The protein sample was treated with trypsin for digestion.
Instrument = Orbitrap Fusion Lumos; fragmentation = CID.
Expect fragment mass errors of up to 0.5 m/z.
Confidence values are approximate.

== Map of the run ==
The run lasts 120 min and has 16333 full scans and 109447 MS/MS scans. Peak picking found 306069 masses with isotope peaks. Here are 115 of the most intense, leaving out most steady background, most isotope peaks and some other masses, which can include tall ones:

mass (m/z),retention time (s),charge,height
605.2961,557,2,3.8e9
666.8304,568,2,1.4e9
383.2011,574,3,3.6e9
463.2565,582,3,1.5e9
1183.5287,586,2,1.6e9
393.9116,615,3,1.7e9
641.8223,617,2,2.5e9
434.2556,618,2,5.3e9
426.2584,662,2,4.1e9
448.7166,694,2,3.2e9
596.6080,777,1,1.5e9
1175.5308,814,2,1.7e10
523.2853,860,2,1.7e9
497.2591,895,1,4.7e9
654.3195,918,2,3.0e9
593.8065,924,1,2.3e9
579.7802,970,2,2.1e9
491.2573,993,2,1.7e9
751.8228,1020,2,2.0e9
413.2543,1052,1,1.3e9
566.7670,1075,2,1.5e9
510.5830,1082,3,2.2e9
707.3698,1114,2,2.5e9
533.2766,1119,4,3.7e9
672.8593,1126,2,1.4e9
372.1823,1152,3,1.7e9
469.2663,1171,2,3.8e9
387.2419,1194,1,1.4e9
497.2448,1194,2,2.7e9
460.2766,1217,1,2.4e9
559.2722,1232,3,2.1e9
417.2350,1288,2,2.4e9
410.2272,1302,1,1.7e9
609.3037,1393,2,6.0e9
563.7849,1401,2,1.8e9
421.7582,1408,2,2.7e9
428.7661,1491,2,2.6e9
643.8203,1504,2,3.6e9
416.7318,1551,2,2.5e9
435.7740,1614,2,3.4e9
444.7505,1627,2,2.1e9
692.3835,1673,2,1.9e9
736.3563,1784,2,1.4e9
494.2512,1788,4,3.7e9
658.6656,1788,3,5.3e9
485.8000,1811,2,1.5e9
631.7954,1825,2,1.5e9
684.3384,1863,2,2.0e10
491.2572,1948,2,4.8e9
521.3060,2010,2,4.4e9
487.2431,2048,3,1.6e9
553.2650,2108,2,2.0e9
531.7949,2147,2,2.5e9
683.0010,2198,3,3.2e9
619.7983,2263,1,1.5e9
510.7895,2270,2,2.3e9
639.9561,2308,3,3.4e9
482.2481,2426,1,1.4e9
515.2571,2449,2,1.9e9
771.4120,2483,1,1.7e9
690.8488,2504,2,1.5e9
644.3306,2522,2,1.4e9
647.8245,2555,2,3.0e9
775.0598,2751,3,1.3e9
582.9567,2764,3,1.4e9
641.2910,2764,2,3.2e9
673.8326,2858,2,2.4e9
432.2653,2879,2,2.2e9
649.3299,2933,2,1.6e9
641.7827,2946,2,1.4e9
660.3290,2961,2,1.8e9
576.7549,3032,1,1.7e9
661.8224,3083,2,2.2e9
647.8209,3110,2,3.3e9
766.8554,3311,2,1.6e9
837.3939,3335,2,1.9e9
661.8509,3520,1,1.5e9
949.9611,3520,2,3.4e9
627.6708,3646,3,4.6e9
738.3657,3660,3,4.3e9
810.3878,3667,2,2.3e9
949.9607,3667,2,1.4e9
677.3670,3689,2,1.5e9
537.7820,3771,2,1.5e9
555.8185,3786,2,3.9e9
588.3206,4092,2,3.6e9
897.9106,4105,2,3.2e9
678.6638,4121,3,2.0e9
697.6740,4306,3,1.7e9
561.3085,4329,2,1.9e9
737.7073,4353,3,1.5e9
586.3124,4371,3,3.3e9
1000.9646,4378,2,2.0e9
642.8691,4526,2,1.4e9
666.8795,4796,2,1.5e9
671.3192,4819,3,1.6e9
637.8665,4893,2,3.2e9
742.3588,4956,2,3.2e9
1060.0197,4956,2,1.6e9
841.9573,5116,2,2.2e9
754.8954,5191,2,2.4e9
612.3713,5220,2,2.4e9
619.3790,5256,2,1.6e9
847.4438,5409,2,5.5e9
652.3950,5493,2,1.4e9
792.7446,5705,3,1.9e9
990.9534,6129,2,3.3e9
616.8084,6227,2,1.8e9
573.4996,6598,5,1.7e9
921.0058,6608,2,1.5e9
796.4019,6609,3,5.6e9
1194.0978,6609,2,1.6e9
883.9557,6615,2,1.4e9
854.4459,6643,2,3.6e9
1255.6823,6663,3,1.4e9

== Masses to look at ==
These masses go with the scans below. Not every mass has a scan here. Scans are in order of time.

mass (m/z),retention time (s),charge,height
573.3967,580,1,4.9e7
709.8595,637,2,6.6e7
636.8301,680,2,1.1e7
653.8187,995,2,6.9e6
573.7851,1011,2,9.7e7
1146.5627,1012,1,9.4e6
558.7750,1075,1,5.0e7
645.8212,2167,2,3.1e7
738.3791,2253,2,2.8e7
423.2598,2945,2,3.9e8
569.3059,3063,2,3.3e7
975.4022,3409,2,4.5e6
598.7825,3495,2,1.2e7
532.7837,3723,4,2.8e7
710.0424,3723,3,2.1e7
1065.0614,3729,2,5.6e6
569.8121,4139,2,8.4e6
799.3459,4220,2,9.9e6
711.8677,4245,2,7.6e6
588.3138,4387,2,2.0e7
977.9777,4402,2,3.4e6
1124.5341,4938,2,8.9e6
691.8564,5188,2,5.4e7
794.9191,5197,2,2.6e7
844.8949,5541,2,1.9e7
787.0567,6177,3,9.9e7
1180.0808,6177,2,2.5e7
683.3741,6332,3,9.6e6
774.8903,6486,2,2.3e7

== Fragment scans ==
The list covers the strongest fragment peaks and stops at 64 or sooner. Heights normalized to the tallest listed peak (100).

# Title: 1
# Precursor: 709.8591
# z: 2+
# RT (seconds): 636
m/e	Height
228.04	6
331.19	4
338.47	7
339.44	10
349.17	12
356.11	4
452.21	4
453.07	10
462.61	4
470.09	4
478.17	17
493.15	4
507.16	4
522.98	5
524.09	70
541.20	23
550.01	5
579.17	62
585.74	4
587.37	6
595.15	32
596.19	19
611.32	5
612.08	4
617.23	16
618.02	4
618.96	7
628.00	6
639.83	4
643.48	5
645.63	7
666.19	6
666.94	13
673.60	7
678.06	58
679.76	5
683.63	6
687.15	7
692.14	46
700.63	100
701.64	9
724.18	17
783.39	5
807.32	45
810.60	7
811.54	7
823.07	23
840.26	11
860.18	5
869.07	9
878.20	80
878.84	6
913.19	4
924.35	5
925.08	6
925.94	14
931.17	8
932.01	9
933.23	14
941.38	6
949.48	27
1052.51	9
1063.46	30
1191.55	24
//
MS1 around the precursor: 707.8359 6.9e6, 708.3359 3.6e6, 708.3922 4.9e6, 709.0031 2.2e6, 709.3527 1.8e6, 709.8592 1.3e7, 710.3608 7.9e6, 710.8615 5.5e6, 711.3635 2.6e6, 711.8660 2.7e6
What each peak is: [(349.17, "y3 +TTK"), (478.17, "y4 +E"), (579.17, "y5 +T"), (807.32, "y7 +EV"), (878.20, "y8 +A"), (949.48, "y9 +A"), (1063.46, "y10 +N"), (1191.55, "y11 +Q"), (228.04, "b2 +QV"), (356.11, "b3 +Q"), (470.09, "b4 +N"), (541.20, "b5 +A"), (840.26, "b8 +AEV"), (941.38, "b9 +T"), (452.21, "b4-H2O"), (453.07, "b4-NH3"), (524.09, "b5-NH3"), (724.18, "b7-NH3"), (924.35, "b9-NH3"), (1052.51, "b10-H2O"), (700.63, "parent-H2O++")]
Proposed peptide: QVQNAAEVTETTK 99%

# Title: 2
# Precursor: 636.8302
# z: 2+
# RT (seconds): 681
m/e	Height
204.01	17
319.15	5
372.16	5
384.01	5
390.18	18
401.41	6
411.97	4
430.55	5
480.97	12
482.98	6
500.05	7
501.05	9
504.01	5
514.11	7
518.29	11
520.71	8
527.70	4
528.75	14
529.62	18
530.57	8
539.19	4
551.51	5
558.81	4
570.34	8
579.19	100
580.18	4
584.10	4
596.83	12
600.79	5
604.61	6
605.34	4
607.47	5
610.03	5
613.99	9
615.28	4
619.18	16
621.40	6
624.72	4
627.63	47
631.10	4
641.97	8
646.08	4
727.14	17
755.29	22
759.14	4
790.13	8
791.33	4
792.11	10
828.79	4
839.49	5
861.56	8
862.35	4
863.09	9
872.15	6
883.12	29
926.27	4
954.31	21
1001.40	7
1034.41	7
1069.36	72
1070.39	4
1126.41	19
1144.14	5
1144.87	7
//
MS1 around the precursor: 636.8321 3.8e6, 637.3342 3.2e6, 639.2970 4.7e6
What each peak is: [(204.01, "y2 +GK"), (319.15, "y3 +D"), (390.18, "y4 +A"), (518.29, "y5 +Q"), (631.10, "y6 +I"), (759.14, "y7 +Q"), (1001.40, "y9 +EL"), (579.19, "y10++ +R"), (514.11, "b4"), (641.97, "b5 +Q"), (755.29, "b6 +I"), (883.12, "b7 +Q"), (954.31, "b8 +A"), (1069.36, "b9 +D"), (1126.41, "b10 +G"), (372.16, "y4-H2O"), (500.05, "y5-H2O"), (384.01, "b3-NH3"), (501.05, "y5-NH3 or y9++"), (627.63, "parent-H2O++"), (1070.39, "b9 isotope")]
Proposed peptide: DRELQIQADGK 99%

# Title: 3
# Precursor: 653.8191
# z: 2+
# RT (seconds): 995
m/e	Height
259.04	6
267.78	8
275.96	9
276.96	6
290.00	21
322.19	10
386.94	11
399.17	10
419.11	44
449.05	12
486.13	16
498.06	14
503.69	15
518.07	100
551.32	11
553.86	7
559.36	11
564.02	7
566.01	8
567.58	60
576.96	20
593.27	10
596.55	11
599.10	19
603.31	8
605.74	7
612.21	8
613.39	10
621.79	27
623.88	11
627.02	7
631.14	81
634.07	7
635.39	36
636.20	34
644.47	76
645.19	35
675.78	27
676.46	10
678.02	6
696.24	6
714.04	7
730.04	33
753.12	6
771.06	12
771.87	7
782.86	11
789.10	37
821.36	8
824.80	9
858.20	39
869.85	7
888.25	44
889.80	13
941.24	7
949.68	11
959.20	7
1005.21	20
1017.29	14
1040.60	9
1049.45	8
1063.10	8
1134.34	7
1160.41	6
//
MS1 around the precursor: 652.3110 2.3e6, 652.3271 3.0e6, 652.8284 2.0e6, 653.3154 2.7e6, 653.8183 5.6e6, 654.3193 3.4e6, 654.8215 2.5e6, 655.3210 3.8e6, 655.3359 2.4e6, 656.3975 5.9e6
What each peak is: [(290.00, "y2 +DR"), (419.11, "y3 +E"), (518.07, "y4 +V"), (631.14, "y5 +I"), (730.04, "y6 +V"), (858.20, "y7 +Q"), (1005.21, "y8 +M(ox)"), (1134.34, "y9 +E"), (567.58, "y9++"), (603.31, "y10++ +A"), (449.05, "b4"), (576.96, "b5 +Q"), (789.10, "b7 +VI"), (888.25, "b8 +V"), (1017.29, "b9 +E"), (771.06, "b7-H2O"), (644.47, "parent-H2O++"), (771.87, "b7-H2O isotope")]
Proposed peptide: TAEM(ox)QVIVEDR 99%

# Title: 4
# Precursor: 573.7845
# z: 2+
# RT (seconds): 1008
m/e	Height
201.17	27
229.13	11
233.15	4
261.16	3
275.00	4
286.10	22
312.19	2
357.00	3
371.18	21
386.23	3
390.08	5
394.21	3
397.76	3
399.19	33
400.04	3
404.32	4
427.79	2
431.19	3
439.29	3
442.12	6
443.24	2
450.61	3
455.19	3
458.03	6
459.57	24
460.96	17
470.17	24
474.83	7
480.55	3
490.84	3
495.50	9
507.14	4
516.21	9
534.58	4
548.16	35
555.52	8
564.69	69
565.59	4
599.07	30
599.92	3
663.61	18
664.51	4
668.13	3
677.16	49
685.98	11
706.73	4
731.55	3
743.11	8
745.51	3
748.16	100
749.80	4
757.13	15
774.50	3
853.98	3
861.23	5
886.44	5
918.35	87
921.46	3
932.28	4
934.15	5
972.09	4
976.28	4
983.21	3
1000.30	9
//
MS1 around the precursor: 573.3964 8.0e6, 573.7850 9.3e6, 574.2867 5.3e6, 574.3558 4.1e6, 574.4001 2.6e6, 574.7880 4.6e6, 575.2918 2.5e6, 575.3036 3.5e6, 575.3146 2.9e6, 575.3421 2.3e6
What each peak is: [(275.00, "y2 +QK"), (460.96, "y4 +GE"), (548.16, "y5 +S"), (677.16, "y6 +E"), (748.16, "y7 +A"), (861.23, "y8 +L"), (918.35, "y9 +G"), (459.57, "y9++"), (516.21, "y10++ +I"), (229.13, "b2 +DI"), (286.10, "b3 +G"), (399.19, "b4 +L"), (470.17, "b5 +A"), (599.07, "b6 +E"), (685.98, "b7 +S"), (743.11, "b8 +G"), (1000.30, "b10 +EQ"), (668.13, "b7-H2O"), (983.21, "b10-NH3"), (201.17, "a2"), (371.18, "a4"), (564.69, "parent-H2O++"), (400.04, "b4 isotope"), (599.92, "b6 isotope")]
Proposed peptide: DIGLAESGEQK 99%

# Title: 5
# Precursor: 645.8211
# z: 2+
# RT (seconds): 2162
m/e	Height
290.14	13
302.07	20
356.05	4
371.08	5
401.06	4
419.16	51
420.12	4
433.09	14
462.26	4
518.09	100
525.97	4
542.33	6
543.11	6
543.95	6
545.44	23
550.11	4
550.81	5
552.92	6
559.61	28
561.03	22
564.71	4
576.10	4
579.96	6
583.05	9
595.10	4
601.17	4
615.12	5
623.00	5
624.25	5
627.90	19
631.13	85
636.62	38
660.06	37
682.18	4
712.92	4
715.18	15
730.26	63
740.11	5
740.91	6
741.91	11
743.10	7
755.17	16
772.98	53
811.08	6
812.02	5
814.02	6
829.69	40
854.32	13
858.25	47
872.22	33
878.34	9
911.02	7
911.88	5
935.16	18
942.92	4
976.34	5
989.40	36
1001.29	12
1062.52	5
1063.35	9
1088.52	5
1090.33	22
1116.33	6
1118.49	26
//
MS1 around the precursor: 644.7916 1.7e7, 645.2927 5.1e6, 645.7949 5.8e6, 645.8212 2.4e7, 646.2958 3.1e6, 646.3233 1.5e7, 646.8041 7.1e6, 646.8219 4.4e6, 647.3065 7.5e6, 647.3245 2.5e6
Against scan 3, the neutral mass is about 16.00 Da lighter. Shared peaks include that scan's y2, y3, y4, y5, y6 and y7. Moved by the same mass: scan 3's b4 to 433.09, b5 to 561.03, b7 to 772.98, b8 to 872.22, b9 to 1001.29.
What each peak is: [(290.14, "y2 +DR"), (419.16, "y3 +E"), (518.09, "y4 +V"), (631.13, "y5 +I"), (730.26, "y6 +V"), (858.25, "y7 +Q"), (989.40, "y8 +M"), (1118.49, "y9 +E"), (559.61, "y9++"), (595.10, "y10++ +A"), (302.07, "b3 +TAE"), (433.09, "b4 +M"), (561.03, "b5 +Q"), (660.06, "b6 +V"), (772.98, "b7 +I"), (872.22, "b8 +V"), (1001.29, "b9 +E"), (1116.33, "b10 +D"), (401.06, "y3-H2O"), (543.11, "b5-H2O"), (543.95, "b5-NH3"), (755.17, "b7-H2O"), (854.32, "b8-H2O"), (636.62, "parent-H2O++"), (420.12, "y3 isotope")]
Proposed peptide: TAEMQVIVEDR 99%

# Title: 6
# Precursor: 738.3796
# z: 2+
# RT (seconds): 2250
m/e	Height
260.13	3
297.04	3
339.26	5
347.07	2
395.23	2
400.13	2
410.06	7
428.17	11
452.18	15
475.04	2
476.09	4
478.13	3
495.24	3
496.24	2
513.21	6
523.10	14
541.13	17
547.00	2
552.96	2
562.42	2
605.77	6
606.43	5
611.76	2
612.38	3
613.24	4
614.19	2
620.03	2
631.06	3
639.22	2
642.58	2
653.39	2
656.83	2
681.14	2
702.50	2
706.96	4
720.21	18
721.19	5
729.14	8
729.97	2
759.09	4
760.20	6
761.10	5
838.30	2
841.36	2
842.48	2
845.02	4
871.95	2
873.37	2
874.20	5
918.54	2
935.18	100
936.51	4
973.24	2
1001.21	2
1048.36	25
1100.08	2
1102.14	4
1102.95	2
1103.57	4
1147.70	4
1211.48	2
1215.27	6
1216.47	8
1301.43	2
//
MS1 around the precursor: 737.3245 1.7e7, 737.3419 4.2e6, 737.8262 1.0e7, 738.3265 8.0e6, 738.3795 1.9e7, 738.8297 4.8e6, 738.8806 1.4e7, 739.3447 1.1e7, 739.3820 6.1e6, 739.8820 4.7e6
What each peak is: [(476.09, "y4"), (620.03, "y6 +SG"), (935.18, "y9 +PMS"), (1048.36, "y10 +I"), (428.17, "b5"), (541.13, "b6 +I"), (1215.27, "b13"), (1216.47, "y12-H2O"), (410.06, "b5-H2O"), (523.10, "b6-H2O"), (400.13, "a5"), (513.21, "a6"), (729.14, "parent-H2O++")]
Proposed peptide: IGASVIPMSSGNTNK 99%

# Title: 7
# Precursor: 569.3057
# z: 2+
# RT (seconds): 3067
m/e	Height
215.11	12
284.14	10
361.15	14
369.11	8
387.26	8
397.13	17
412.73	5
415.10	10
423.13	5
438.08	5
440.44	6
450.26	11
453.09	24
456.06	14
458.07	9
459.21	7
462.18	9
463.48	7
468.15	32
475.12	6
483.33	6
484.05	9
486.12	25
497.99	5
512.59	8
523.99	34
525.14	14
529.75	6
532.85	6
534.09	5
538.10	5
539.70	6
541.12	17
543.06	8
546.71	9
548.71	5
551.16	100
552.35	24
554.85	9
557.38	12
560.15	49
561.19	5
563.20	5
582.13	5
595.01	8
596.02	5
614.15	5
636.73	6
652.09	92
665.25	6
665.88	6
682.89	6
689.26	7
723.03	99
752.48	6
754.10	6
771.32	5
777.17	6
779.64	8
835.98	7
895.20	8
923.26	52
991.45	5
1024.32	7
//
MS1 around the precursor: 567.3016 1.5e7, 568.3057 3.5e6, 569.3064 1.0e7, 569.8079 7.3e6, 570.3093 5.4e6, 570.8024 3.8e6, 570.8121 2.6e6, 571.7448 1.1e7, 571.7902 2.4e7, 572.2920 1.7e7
What each peak is: [(361.15, "y2 +WR"), (523.99, "y3 +Y"), (595.01, "y4 +A"), (652.09, "y5 +G"), (723.03, "y6 +A"), (923.26, "y8 +TV"), (462.18, "y8++"), (1024.32, "y9 +T"), (512.59, "y9++"), (215.11, "b2 +LT"), (415.10, "b4 +TV"), (486.12, "b5 +A"), (543.06, "b6 +G"), (614.15, "b7 +A"), (777.17, "b8 +Y"), (453.09, "y8-H2O++"), (397.13, "b4-H2O"), (468.15, "b5-H2O"), (560.15, "parent-H2O++")]
Proposed peptide: LTTVAGAYWR 99%

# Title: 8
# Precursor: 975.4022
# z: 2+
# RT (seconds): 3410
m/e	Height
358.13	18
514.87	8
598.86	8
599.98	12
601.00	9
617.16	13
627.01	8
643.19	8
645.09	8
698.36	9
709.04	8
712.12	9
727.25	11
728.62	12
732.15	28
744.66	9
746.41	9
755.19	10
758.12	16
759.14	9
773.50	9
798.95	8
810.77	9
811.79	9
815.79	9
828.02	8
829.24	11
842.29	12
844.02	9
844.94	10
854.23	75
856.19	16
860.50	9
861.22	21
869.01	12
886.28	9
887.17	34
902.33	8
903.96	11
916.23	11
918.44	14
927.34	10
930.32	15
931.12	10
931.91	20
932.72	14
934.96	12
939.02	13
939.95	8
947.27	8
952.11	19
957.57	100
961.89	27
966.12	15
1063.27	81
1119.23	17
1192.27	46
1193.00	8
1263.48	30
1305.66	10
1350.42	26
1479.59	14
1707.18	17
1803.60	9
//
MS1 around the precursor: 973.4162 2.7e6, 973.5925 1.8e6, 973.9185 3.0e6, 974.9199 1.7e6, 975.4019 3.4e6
What each peak is: [(617.16, "y4"), (732.15, "y5 +D"), (861.22, "y6 +E"), (1063.27, "y8 +TT"), (1192.27, "y9 +E"), (1263.48, "y10 +A"), (1350.42, "y11 +S"), (1479.59, "y12 +E"), (854.23, "y13++ +C(nem)"), (599.98, "b4"), (758.12, "b6 +SA"), (887.17, "b7 +E"), (1803.60, "b14"), (902.33, "b14++"), (966.12, "parent-H2O++"), (759.14, "b6 isotope")]
Proposed peptide: IEC(nem)ESAETTEDC(nem)IEK 99%

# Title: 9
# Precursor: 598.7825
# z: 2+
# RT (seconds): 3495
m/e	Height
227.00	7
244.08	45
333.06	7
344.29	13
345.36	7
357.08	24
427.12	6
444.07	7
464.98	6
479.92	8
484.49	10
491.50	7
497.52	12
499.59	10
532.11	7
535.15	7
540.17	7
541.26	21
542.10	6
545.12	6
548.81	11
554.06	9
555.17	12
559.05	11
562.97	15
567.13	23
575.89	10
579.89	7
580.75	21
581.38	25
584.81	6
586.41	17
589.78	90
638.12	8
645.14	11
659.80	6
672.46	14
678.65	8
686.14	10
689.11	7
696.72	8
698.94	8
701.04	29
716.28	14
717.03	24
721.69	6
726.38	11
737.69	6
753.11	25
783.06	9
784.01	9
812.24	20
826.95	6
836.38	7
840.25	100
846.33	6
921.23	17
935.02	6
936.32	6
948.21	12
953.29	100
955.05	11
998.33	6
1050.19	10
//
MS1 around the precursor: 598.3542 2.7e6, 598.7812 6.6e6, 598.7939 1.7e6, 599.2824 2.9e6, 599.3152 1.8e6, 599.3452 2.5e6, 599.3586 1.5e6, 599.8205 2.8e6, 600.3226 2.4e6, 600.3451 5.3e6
What each peak is: [(333.06, "y2 +WK"), (567.13, "y4 +SF"), (638.12, "y5 +A"), (753.11, "y6 +D"), (840.25, "y7 +S"), (953.29, "y8 +L"), (541.26, "y9++ +Q"), (244.08, "b2 +DQ"), (357.08, "b3 +L"), (444.07, "b4 +S"), (559.05, "b5 +D"), (717.03, "b7 +AS"), (1050.19, "b9 +FW"), (936.32, "y8-NH3"), (532.11, "y9-H2O++"), (227.00, "b2-NH3"), (427.12, "b4-NH3"), (846.33, "b8-H2O"), (689.11, "a7"), (589.78, "parent-H2O++")]
Proposed peptide: DQLSDASFWK 99%

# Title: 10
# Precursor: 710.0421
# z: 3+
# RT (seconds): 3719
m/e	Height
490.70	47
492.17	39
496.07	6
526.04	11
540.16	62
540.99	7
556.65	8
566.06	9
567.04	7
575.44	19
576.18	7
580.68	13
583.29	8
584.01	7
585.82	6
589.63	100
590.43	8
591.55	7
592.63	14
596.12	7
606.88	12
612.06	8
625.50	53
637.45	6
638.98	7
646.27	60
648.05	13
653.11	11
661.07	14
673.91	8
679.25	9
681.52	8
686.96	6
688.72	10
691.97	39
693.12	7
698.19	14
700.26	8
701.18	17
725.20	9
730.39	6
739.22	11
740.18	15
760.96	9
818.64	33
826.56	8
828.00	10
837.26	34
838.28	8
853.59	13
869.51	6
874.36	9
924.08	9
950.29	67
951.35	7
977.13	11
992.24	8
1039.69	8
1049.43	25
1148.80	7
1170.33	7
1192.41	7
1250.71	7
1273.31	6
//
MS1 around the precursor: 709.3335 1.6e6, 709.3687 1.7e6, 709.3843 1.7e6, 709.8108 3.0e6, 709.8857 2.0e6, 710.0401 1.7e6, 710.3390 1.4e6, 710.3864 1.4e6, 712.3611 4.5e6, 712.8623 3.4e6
What each peak is: [(492.17, "y4"), (837.26, "y7 +ETD"), (950.29, "y8 +I"), (1049.43, "y9 +V"), (490.70, "b9++"), (540.16, "b10++ +V"), (589.63, "b11++ +V"), (646.27, "b12++ +I"), (818.64, "b15++ +ETD"), (828.00, "y15-H2O++"), (580.68, "b11-H2O++"), (838.28, "y7 isotope"), (951.35, "y8 isotope")]
Proposed peptide: IRVSQHGSDVVIETDFGLR 90%

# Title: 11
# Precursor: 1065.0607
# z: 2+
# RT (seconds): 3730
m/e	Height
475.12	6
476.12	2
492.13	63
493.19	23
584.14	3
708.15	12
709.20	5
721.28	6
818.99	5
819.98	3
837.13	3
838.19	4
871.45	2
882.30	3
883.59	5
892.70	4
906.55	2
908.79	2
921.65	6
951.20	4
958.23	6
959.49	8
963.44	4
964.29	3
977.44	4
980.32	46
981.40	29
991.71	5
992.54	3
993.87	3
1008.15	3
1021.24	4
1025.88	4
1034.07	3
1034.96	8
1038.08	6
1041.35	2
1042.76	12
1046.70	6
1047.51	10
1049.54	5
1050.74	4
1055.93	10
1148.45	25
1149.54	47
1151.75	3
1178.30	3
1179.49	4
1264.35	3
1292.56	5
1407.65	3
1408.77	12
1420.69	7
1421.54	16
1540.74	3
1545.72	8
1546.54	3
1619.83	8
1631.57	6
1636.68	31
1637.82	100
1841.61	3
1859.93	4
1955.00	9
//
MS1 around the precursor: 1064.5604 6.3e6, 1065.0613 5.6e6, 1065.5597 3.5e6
What each peak is: [(492.13, "y4"), (708.15, "y6 +TD"), (1049.54, "y9 +VIE"), (1148.45, "y10 +V"), (1407.65, "y13 +GSD"), (584.14, "b5"), (721.28, "b6 +H"), (980.32, "b9 +GSD"), (1420.69, "b13"), (1636.68, "b15 +TD"), (475.12, "y4-NH3"), (963.44, "b9-NH3"), (476.12, "y4-NH3 isotope"), (493.19, "y4 isotope"), (709.20, "y6 isotope"), (964.29, "b9-NH3 isotope"), (981.40, "b9 isotope")]
Proposed peptide: IRVSQHGSDVVIETDFGLR as its M+1 isotope 99%

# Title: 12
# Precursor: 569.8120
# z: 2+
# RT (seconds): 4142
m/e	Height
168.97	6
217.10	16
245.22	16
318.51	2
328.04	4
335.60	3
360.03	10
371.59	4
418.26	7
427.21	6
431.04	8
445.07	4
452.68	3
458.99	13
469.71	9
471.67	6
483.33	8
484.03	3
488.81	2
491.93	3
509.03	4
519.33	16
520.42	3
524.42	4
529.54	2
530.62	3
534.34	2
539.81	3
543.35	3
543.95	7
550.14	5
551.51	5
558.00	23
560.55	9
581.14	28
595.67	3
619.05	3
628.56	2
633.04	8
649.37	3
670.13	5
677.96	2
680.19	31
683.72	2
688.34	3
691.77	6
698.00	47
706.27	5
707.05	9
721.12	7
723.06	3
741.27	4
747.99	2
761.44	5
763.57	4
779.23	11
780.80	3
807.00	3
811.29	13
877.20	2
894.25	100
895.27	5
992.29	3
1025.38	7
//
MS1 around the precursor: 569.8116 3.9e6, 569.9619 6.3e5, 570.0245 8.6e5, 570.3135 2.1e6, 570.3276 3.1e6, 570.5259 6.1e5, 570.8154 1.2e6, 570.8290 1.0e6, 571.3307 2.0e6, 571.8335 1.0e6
What each peak is: [(581.14, "y5"), (680.19, "y6 +V"), (779.23, "y7 +V"), (894.25, "y8 +D"), (1025.38, "y9 +M"), (360.03, "b3 +IMD"), (458.99, "b4 +V"), (558.00, "b5 +V"), (721.12, "b6 +Y"), (992.29, "b9 +SLA"), (431.04, "a4"), (560.55, "parent-H2O++"), (895.27, "y8 isotope")]
Proposed peptide: IMDVVYSLAK 99%

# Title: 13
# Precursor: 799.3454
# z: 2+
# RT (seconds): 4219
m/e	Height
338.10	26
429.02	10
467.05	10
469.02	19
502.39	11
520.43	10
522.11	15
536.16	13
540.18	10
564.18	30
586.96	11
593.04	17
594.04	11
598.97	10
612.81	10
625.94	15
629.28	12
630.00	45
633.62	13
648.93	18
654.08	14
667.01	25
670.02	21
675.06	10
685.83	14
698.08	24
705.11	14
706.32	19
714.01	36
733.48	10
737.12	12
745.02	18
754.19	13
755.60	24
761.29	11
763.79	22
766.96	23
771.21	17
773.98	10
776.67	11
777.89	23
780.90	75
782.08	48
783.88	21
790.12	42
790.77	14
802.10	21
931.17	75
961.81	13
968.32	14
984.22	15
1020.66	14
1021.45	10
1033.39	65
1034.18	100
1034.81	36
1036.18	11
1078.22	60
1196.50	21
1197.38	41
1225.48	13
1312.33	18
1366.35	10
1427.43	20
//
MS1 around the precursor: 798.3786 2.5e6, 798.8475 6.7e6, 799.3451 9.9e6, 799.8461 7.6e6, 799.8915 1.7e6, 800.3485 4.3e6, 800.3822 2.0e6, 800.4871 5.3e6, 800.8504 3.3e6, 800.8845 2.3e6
What each peak is: [(338.10, "y2 +YR"), (467.05, "y3 +E"), (630.00, "y4 +Y"), (745.02, "y5 +D"), (802.10, "y6 +G"), (931.17, "y7 +E"), (1078.22, "y8 +F"), (1225.48, "y9 +F"), (1427.43, "y11 +SD"), (714.01, "y11++"), (763.79, "y12++ +V"), (667.01, "b6"), (968.32, "b9 +EGD"), (790.12, "parent-H2O++")]
Proposed peptide: AVSDFFEGDYEYR 99%

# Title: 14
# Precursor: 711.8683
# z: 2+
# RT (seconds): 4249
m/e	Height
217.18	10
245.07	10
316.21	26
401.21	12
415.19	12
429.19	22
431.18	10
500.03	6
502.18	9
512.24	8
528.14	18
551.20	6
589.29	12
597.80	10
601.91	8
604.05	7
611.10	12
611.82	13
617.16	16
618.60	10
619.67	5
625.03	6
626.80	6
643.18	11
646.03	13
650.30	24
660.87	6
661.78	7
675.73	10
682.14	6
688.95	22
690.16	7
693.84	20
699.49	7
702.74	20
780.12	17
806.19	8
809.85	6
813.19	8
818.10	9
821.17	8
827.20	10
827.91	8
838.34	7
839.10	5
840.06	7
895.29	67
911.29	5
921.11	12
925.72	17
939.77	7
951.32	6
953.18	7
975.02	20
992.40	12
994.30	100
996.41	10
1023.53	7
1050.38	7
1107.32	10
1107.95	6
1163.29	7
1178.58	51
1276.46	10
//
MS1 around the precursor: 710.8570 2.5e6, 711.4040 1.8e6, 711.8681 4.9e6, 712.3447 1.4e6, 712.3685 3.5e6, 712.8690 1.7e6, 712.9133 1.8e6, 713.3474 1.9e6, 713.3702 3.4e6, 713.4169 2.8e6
What each peak is: [(431.18, "y4"), (502.18, "y5 +A"), (617.16, "y6 +D"), (780.12, "y7 +Y"), (895.29, "y8 +D"), (994.30, "y9 +V"), (1107.32, "y10 +I"), (1178.58, "y11 +A"), (245.07, "b2 +MI"), (316.21, "b3 +A"), (429.19, "b4 +I"), (528.14, "b5 +V"), (643.18, "b6 +D"), (806.19, "b7 +Y"), (921.11, "b8 +D"), (992.40, "b9 +A"), (1163.29, "b11 +GN"), (1276.46, "b12 +I"), (217.18, "a2"), (401.21, "a4"), (702.74, "parent-H2O++")]
Proposed peptide: MIAIVDYDAGNIK 99%

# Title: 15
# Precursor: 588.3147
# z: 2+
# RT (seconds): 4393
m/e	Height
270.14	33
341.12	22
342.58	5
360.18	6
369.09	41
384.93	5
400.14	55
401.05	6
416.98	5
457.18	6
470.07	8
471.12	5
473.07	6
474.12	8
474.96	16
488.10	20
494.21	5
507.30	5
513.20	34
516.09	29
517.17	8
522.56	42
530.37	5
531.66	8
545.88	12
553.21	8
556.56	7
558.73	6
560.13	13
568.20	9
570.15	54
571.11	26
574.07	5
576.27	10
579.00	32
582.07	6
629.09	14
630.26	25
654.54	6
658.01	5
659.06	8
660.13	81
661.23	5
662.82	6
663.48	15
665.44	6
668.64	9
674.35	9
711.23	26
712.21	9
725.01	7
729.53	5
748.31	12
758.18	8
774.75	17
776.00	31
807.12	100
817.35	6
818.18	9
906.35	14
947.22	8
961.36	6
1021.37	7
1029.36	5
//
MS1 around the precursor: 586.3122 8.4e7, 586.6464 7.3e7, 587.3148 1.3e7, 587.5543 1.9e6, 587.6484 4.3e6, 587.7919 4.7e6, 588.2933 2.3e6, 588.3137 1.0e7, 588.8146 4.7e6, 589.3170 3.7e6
What each peak is: [(400.14, "y4"), (513.20, "y5 +L"), (660.13, "y6 +F"), (807.12, "y7 +F"), (906.35, "y8 +V"), (1021.37, "y9 +D"), (270.14, "b3 +PGD"), (369.09, "b4 +V"), (516.09, "b5 +F"), (758.18, "b7-H2O"), (341.12, "a4"), (488.10, "a5"), (748.31, "a7"), (579.00, "parent-H2O++"), (401.05, "y4 isotope"), (517.17, "b5 isotope"), (661.23, "y6 isotope")]
Proposed peptide: PGDVFFLPAGR 99%

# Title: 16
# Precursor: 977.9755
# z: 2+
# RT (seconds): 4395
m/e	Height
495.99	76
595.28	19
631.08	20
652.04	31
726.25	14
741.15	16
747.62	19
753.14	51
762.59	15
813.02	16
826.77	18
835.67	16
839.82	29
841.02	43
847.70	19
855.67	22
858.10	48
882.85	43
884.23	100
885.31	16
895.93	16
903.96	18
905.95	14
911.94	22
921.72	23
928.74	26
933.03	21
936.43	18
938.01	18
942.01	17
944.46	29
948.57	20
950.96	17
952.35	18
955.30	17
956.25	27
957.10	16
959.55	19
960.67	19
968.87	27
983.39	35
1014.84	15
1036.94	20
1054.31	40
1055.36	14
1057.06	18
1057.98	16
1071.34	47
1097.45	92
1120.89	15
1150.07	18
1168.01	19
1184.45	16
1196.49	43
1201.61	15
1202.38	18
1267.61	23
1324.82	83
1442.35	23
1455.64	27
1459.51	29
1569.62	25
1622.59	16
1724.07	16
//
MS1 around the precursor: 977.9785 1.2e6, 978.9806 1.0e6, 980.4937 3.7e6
What each peak is: [(495.99, "y4"), (595.28, "y5 +V"), (652.04, "y6 +G"), (753.14, "y7 +T"), (884.23, "y8 +M"), (983.39, "y9 +V"), (1097.45, "y10 +N"), (1196.49, "y11 +V"), (1267.61, "y12 +A"), (1324.82, "y13 +G"), (1455.64, "y14 +M"), (1569.62, "y15 +N"), (835.67, "y16++ +T"), (631.08, "b6"), (858.10, "b9 +GAV"), (1071.34, "b11 +NV"), (1202.38, "b12 +M"), (1459.51, "b15 +TGV"), (1622.59, "b16 +Y"), (741.15, "b8-H2O"), (955.30, "b10-NH3"), (1054.31, "b11-NH3"), (1184.45, "b12-H2O"), (968.87, "parent-H2O++"), (885.31, "y8 isotope"), (1055.36, "b11-NH3 isotope")]
Proposed peptide: GQVTNMGAVNVMTGVYTGR 99%

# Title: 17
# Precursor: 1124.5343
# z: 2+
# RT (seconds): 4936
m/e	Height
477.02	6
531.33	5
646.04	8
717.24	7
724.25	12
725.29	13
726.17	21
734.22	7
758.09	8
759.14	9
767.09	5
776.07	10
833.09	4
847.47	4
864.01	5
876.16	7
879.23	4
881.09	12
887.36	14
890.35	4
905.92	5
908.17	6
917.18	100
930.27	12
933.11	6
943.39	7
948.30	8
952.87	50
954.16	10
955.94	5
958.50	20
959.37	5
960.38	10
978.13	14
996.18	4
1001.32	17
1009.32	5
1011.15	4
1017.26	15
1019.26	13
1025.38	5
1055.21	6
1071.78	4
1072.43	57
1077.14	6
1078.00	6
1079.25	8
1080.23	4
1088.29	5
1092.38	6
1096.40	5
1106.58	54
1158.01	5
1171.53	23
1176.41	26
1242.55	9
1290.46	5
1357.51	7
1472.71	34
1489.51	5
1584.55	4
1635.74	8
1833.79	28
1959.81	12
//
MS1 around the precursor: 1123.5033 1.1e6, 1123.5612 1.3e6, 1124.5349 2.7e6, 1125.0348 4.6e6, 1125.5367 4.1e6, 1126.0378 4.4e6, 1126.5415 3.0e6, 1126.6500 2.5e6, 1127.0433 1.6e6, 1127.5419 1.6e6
What each peak is: [(887.36, "y8"), (958.50, "y9 +A"), (1072.43, "y10 +N"), (1171.53, "y11 +V"), (1242.55, "y12 +A"), (1357.51, "y13 +D"), (1472.71, "y14 +D"), (1635.74, "y15 +Y"), (1833.79, "y17 +PT"), (917.18, "y17++"), (952.87, "y18++ +A"), (1017.26, "y19++ +E"), (776.07, "b7"), (1176.41, "b11"), (1290.46, "b12 +N"), (1489.51, "b14 +AQ"), (1959.81, "b18"), (1584.55, "b15-H2O"), (759.14, "y7 or b7-NH3"), (959.37, "y9 isotope")]
Proposed peptide: DVEAPTYDDAVNAQIEEVAAK 99%

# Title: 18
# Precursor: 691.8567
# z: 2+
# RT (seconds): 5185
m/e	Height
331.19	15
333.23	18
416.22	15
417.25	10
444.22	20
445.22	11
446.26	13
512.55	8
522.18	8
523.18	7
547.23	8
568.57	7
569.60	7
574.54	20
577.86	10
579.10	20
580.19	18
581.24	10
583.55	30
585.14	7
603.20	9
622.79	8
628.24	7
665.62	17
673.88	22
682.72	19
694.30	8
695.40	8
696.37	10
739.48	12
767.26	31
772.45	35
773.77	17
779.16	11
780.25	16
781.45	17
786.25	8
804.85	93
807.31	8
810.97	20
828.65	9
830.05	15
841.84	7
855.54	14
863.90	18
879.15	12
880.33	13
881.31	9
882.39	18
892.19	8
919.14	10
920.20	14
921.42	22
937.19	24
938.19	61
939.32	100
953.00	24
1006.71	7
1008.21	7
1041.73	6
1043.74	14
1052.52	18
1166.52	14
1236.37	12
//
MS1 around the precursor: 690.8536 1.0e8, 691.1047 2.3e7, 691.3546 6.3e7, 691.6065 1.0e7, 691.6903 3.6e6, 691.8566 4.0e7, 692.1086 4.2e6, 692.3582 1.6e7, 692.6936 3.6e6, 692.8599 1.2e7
What each peak is: [(522.18, "y4"), (579.10, "y5 +G"), (779.16, "y7 +SL"), (880.33, "y8 +T"), (937.19, "y9 +G"), (331.19, "b3 +SEN"), (444.22, "b4 +I"), (585.14, "b6-NH3"), (416.22, "a4"), (881.31, "y8 isotope")]
Proposed peptide: SENIGTSLGDLFK as its M+2 isotope 75%

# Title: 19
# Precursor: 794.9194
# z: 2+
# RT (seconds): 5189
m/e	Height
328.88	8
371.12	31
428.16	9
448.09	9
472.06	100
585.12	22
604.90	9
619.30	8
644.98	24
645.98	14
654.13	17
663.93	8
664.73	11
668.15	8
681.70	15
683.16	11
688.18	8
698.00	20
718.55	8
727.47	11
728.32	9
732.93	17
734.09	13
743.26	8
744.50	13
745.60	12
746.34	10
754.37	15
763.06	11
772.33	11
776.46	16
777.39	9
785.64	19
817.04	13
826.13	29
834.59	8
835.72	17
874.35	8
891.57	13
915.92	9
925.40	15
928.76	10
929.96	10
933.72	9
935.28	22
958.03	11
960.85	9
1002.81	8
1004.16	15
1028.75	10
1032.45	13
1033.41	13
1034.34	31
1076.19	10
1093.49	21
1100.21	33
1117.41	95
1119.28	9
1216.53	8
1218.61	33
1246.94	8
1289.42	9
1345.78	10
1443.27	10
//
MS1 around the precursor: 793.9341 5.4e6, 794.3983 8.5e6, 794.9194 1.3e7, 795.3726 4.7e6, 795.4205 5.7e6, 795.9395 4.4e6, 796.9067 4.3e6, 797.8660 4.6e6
What each peak is: [(371.12, "y3 +PVR"), (472.06, "y4 +T"), (585.12, "y5 +I"), (698.00, "y6 +L"), (826.13, "y7 +Q"), (925.40, "y8 +V"), (1216.53, "y11 +SGF"), (1345.78, "y12 +E"), (663.93, "b6"), (763.06, "b7 +V"), (1004.16, "b9 +QL"), (1117.41, "b10 +I"), (1218.61, "b11 +T"), (1100.21, "b10-NH3"), (785.64, "parent-H2O++")]
Proposed peptide: NEESGFVQLITPVR 99%

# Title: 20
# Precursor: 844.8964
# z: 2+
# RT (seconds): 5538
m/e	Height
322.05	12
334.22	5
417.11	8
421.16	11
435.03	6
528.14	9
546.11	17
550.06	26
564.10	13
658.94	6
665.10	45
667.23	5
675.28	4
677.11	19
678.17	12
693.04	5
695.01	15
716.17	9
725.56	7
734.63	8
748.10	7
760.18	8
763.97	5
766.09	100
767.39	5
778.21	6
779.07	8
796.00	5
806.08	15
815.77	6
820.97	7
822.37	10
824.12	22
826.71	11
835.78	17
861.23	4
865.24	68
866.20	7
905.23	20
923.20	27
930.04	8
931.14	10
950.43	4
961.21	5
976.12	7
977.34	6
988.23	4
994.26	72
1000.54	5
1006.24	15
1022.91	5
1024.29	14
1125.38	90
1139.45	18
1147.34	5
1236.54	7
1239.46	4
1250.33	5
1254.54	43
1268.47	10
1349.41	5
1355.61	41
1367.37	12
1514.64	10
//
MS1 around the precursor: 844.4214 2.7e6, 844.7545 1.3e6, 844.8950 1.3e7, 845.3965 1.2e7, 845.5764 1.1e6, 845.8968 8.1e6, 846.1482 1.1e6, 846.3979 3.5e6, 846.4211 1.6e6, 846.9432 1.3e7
What each peak is: [(322.05, "y2 +FR"), (421.16, "y3 +V"), (550.06, "y4 +E"), (665.10, "y5 +D"), (766.09, "y6 +T"), (865.24, "y7 +V"), (994.26, "y8 +E"), (1125.38, "y9 +M"), (1254.54, "y10 +E"), (1355.61, "y11 +T"), (734.63, "y12++ +L"), (435.03, "b4"), (564.10, "b5 +E"), (695.01, "b6 +M"), (824.12, "b7 +E"), (923.20, "b8 +V"), (1024.29, "b9 +T"), (1139.45, "b10 +D"), (1268.47, "b11 +E"), (1367.37, "b12 +V"), (748.10, "y6-H2O"), (417.11, "b4-H2O"), (546.11, "b5-H2O"), (677.11, "b6-H2O"), (806.08, "b7-H2O"), (905.23, "b8-H2O"), (1006.24, "b9-H2O"), (1250.33, "b11-H2O"), (1349.41, "b12-H2O"), (667.23, "a6"), (835.78, "parent-H2O++"), (866.20, "y7 isotope")]
Proposed peptide: YGLTEMEVTDEVFR 99%

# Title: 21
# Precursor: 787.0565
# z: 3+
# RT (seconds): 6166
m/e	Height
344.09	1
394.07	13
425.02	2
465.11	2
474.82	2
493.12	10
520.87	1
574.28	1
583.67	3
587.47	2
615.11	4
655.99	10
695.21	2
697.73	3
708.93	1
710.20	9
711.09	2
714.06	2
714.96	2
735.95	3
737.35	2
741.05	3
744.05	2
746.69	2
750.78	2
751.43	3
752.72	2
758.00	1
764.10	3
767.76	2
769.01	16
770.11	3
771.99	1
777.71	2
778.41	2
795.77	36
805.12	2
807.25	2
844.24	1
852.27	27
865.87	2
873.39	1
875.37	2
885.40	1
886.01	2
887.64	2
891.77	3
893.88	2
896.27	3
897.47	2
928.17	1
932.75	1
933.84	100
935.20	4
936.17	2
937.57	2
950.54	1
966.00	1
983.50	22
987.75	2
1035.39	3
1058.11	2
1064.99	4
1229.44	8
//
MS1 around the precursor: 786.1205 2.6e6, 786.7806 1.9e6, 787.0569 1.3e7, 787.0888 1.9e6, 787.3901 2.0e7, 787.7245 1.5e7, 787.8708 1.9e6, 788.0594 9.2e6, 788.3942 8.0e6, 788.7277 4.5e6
What each peak is: [(583.67, "y11++"), (697.73, "y13++ +LD"), (795.77, "y15++ +PV"), (852.27, "y16++ +L"), (933.84, "y17++ +Y"), (983.50, "y18++ +V"), (1064.99, "y19++ +Y"), (710.20, "y19+++"), (394.07, "b3 +DDY"), (493.12, "b4 +V"), (769.01, "b6 +YL"), (465.11, "a4"), (655.99, "b5 or y18+++"), (770.11, "b6 isotope")]
Proposed peptide: DDYVYLPVLDGPDGTHNVTLR 90%

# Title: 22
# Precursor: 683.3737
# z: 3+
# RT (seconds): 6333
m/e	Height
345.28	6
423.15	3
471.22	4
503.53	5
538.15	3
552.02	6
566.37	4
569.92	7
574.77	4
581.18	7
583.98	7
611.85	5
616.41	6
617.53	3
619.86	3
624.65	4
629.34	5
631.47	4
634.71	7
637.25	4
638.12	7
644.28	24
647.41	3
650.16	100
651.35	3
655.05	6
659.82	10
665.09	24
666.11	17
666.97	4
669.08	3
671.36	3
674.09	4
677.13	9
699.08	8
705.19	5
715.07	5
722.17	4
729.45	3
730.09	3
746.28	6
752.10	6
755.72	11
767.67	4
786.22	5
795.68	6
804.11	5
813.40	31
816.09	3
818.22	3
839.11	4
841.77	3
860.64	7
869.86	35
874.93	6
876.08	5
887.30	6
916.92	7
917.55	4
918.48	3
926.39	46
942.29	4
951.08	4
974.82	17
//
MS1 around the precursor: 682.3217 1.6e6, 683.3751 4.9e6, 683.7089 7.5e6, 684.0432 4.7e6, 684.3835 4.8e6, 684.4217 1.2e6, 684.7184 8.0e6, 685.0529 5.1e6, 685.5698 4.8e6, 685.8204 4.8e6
What each peak is: [(345.28, "y3 +PTK"), (699.08, "y12++"), (755.72, "y13++ +I"), (813.40, "y14++ +D"), (869.86, "y15++ +L"), (926.39, "y16++ +L"), (974.82, "y17++ +P")]
Proposed peptide: VPLLDIELMHTAEQIPTK 99%

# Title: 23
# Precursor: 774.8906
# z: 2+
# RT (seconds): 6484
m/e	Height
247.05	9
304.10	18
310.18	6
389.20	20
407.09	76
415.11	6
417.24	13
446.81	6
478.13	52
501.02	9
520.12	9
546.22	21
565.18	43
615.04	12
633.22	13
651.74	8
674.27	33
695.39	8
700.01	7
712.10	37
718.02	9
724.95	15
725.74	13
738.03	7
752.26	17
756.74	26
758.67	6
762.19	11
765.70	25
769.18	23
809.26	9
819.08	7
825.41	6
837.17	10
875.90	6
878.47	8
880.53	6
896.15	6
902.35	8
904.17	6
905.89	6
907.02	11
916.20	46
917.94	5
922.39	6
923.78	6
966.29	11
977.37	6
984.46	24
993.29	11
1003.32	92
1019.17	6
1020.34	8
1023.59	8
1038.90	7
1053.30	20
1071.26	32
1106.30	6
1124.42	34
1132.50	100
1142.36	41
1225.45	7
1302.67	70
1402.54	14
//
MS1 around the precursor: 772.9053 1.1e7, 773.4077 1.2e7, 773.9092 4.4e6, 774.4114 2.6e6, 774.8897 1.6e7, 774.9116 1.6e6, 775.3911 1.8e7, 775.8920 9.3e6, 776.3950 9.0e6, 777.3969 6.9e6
What each peak is: [(310.18, "y2 +YK"), (407.09, "y3 +P"), (478.13, "y4 +A"), (565.18, "y5 +S"), (712.10, "y6 +F"), (769.18, "y7 +G"), (916.20, "y8 +F"), (1003.32, "y9 +S"), (1132.50, "y10 +E"), (1302.67, "y12 +GL"), (651.74, "y12++"), (247.05, "b2 +VF"), (304.10, "b3 +G"), (417.24, "b4 +L"), (546.22, "b5 +E"), (633.22, "b6 +S"), (837.17, "b8 +FG"), (984.46, "b9 +F"), (1071.26, "b10 +S"), (1142.36, "b11 +A"), (1402.54, "b13 +PY"), (695.39, "y6-NH3"), (615.04, "b6-H2O"), (762.19, "b7-H2O"), (819.08, "b8-H2O"), (966.29, "b9-H2O"), (1053.30, "b10-H2O"), (1124.42, "b11-H2O"), (809.26, "a8"), (389.20, "a4 or y3-H2O"), (752.26, "y7-NH3 or a7"), (765.70, "parent-H2O++")]
Proposed peptide: VFGLESFGFSAPYK 99%

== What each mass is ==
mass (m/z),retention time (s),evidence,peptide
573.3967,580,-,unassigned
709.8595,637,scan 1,QVQNAAEVTETTK
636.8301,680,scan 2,DRELQIQADGK
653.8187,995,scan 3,TAEM(ox)QVIVEDR
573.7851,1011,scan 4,DIGLAESGEQK
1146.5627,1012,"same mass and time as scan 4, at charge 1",DIGLAESGEQK
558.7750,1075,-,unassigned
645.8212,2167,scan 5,TAEMQVIVEDR
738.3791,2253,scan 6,IGASVIPMSSGNTNK
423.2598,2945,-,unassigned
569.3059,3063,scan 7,LTTVAGAYWR
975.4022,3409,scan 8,IEC(nem)ESAETTEDC(nem)IEK
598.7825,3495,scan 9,DQLSDASFWK
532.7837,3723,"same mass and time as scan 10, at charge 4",IRVSQHGSDVVIETDFGLR
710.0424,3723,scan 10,IRVSQHGSDVVIETDFGLR
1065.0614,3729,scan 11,IRVSQHGSDVVIETDFGLR as its M+1 isotope
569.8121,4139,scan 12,IMDVVYSLAK
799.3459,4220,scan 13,AVSDFFEGDYEYR
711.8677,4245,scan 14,MIAIVDYDAGNIK
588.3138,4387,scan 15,PGDVFFLPAGR
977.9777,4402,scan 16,GQVTNMGAVNVMTGVYTGR
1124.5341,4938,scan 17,DVEAPTYDDAVNAQIEEVAAK
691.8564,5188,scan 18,SENIGTSLGDLFK as its M+2 isotope (uncertain)
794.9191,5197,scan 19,NEESGFVQLITPVR
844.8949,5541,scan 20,YGLTEMEVTDEVFR
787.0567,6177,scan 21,DDYVYLPVLDGPDGTHNVTLR
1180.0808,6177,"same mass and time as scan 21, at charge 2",DDYVYLPVLDGPDGTHNVTLR
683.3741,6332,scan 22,VPLLDIELMHTAEQIPTK
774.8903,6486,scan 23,VFGLESFGFSAPYK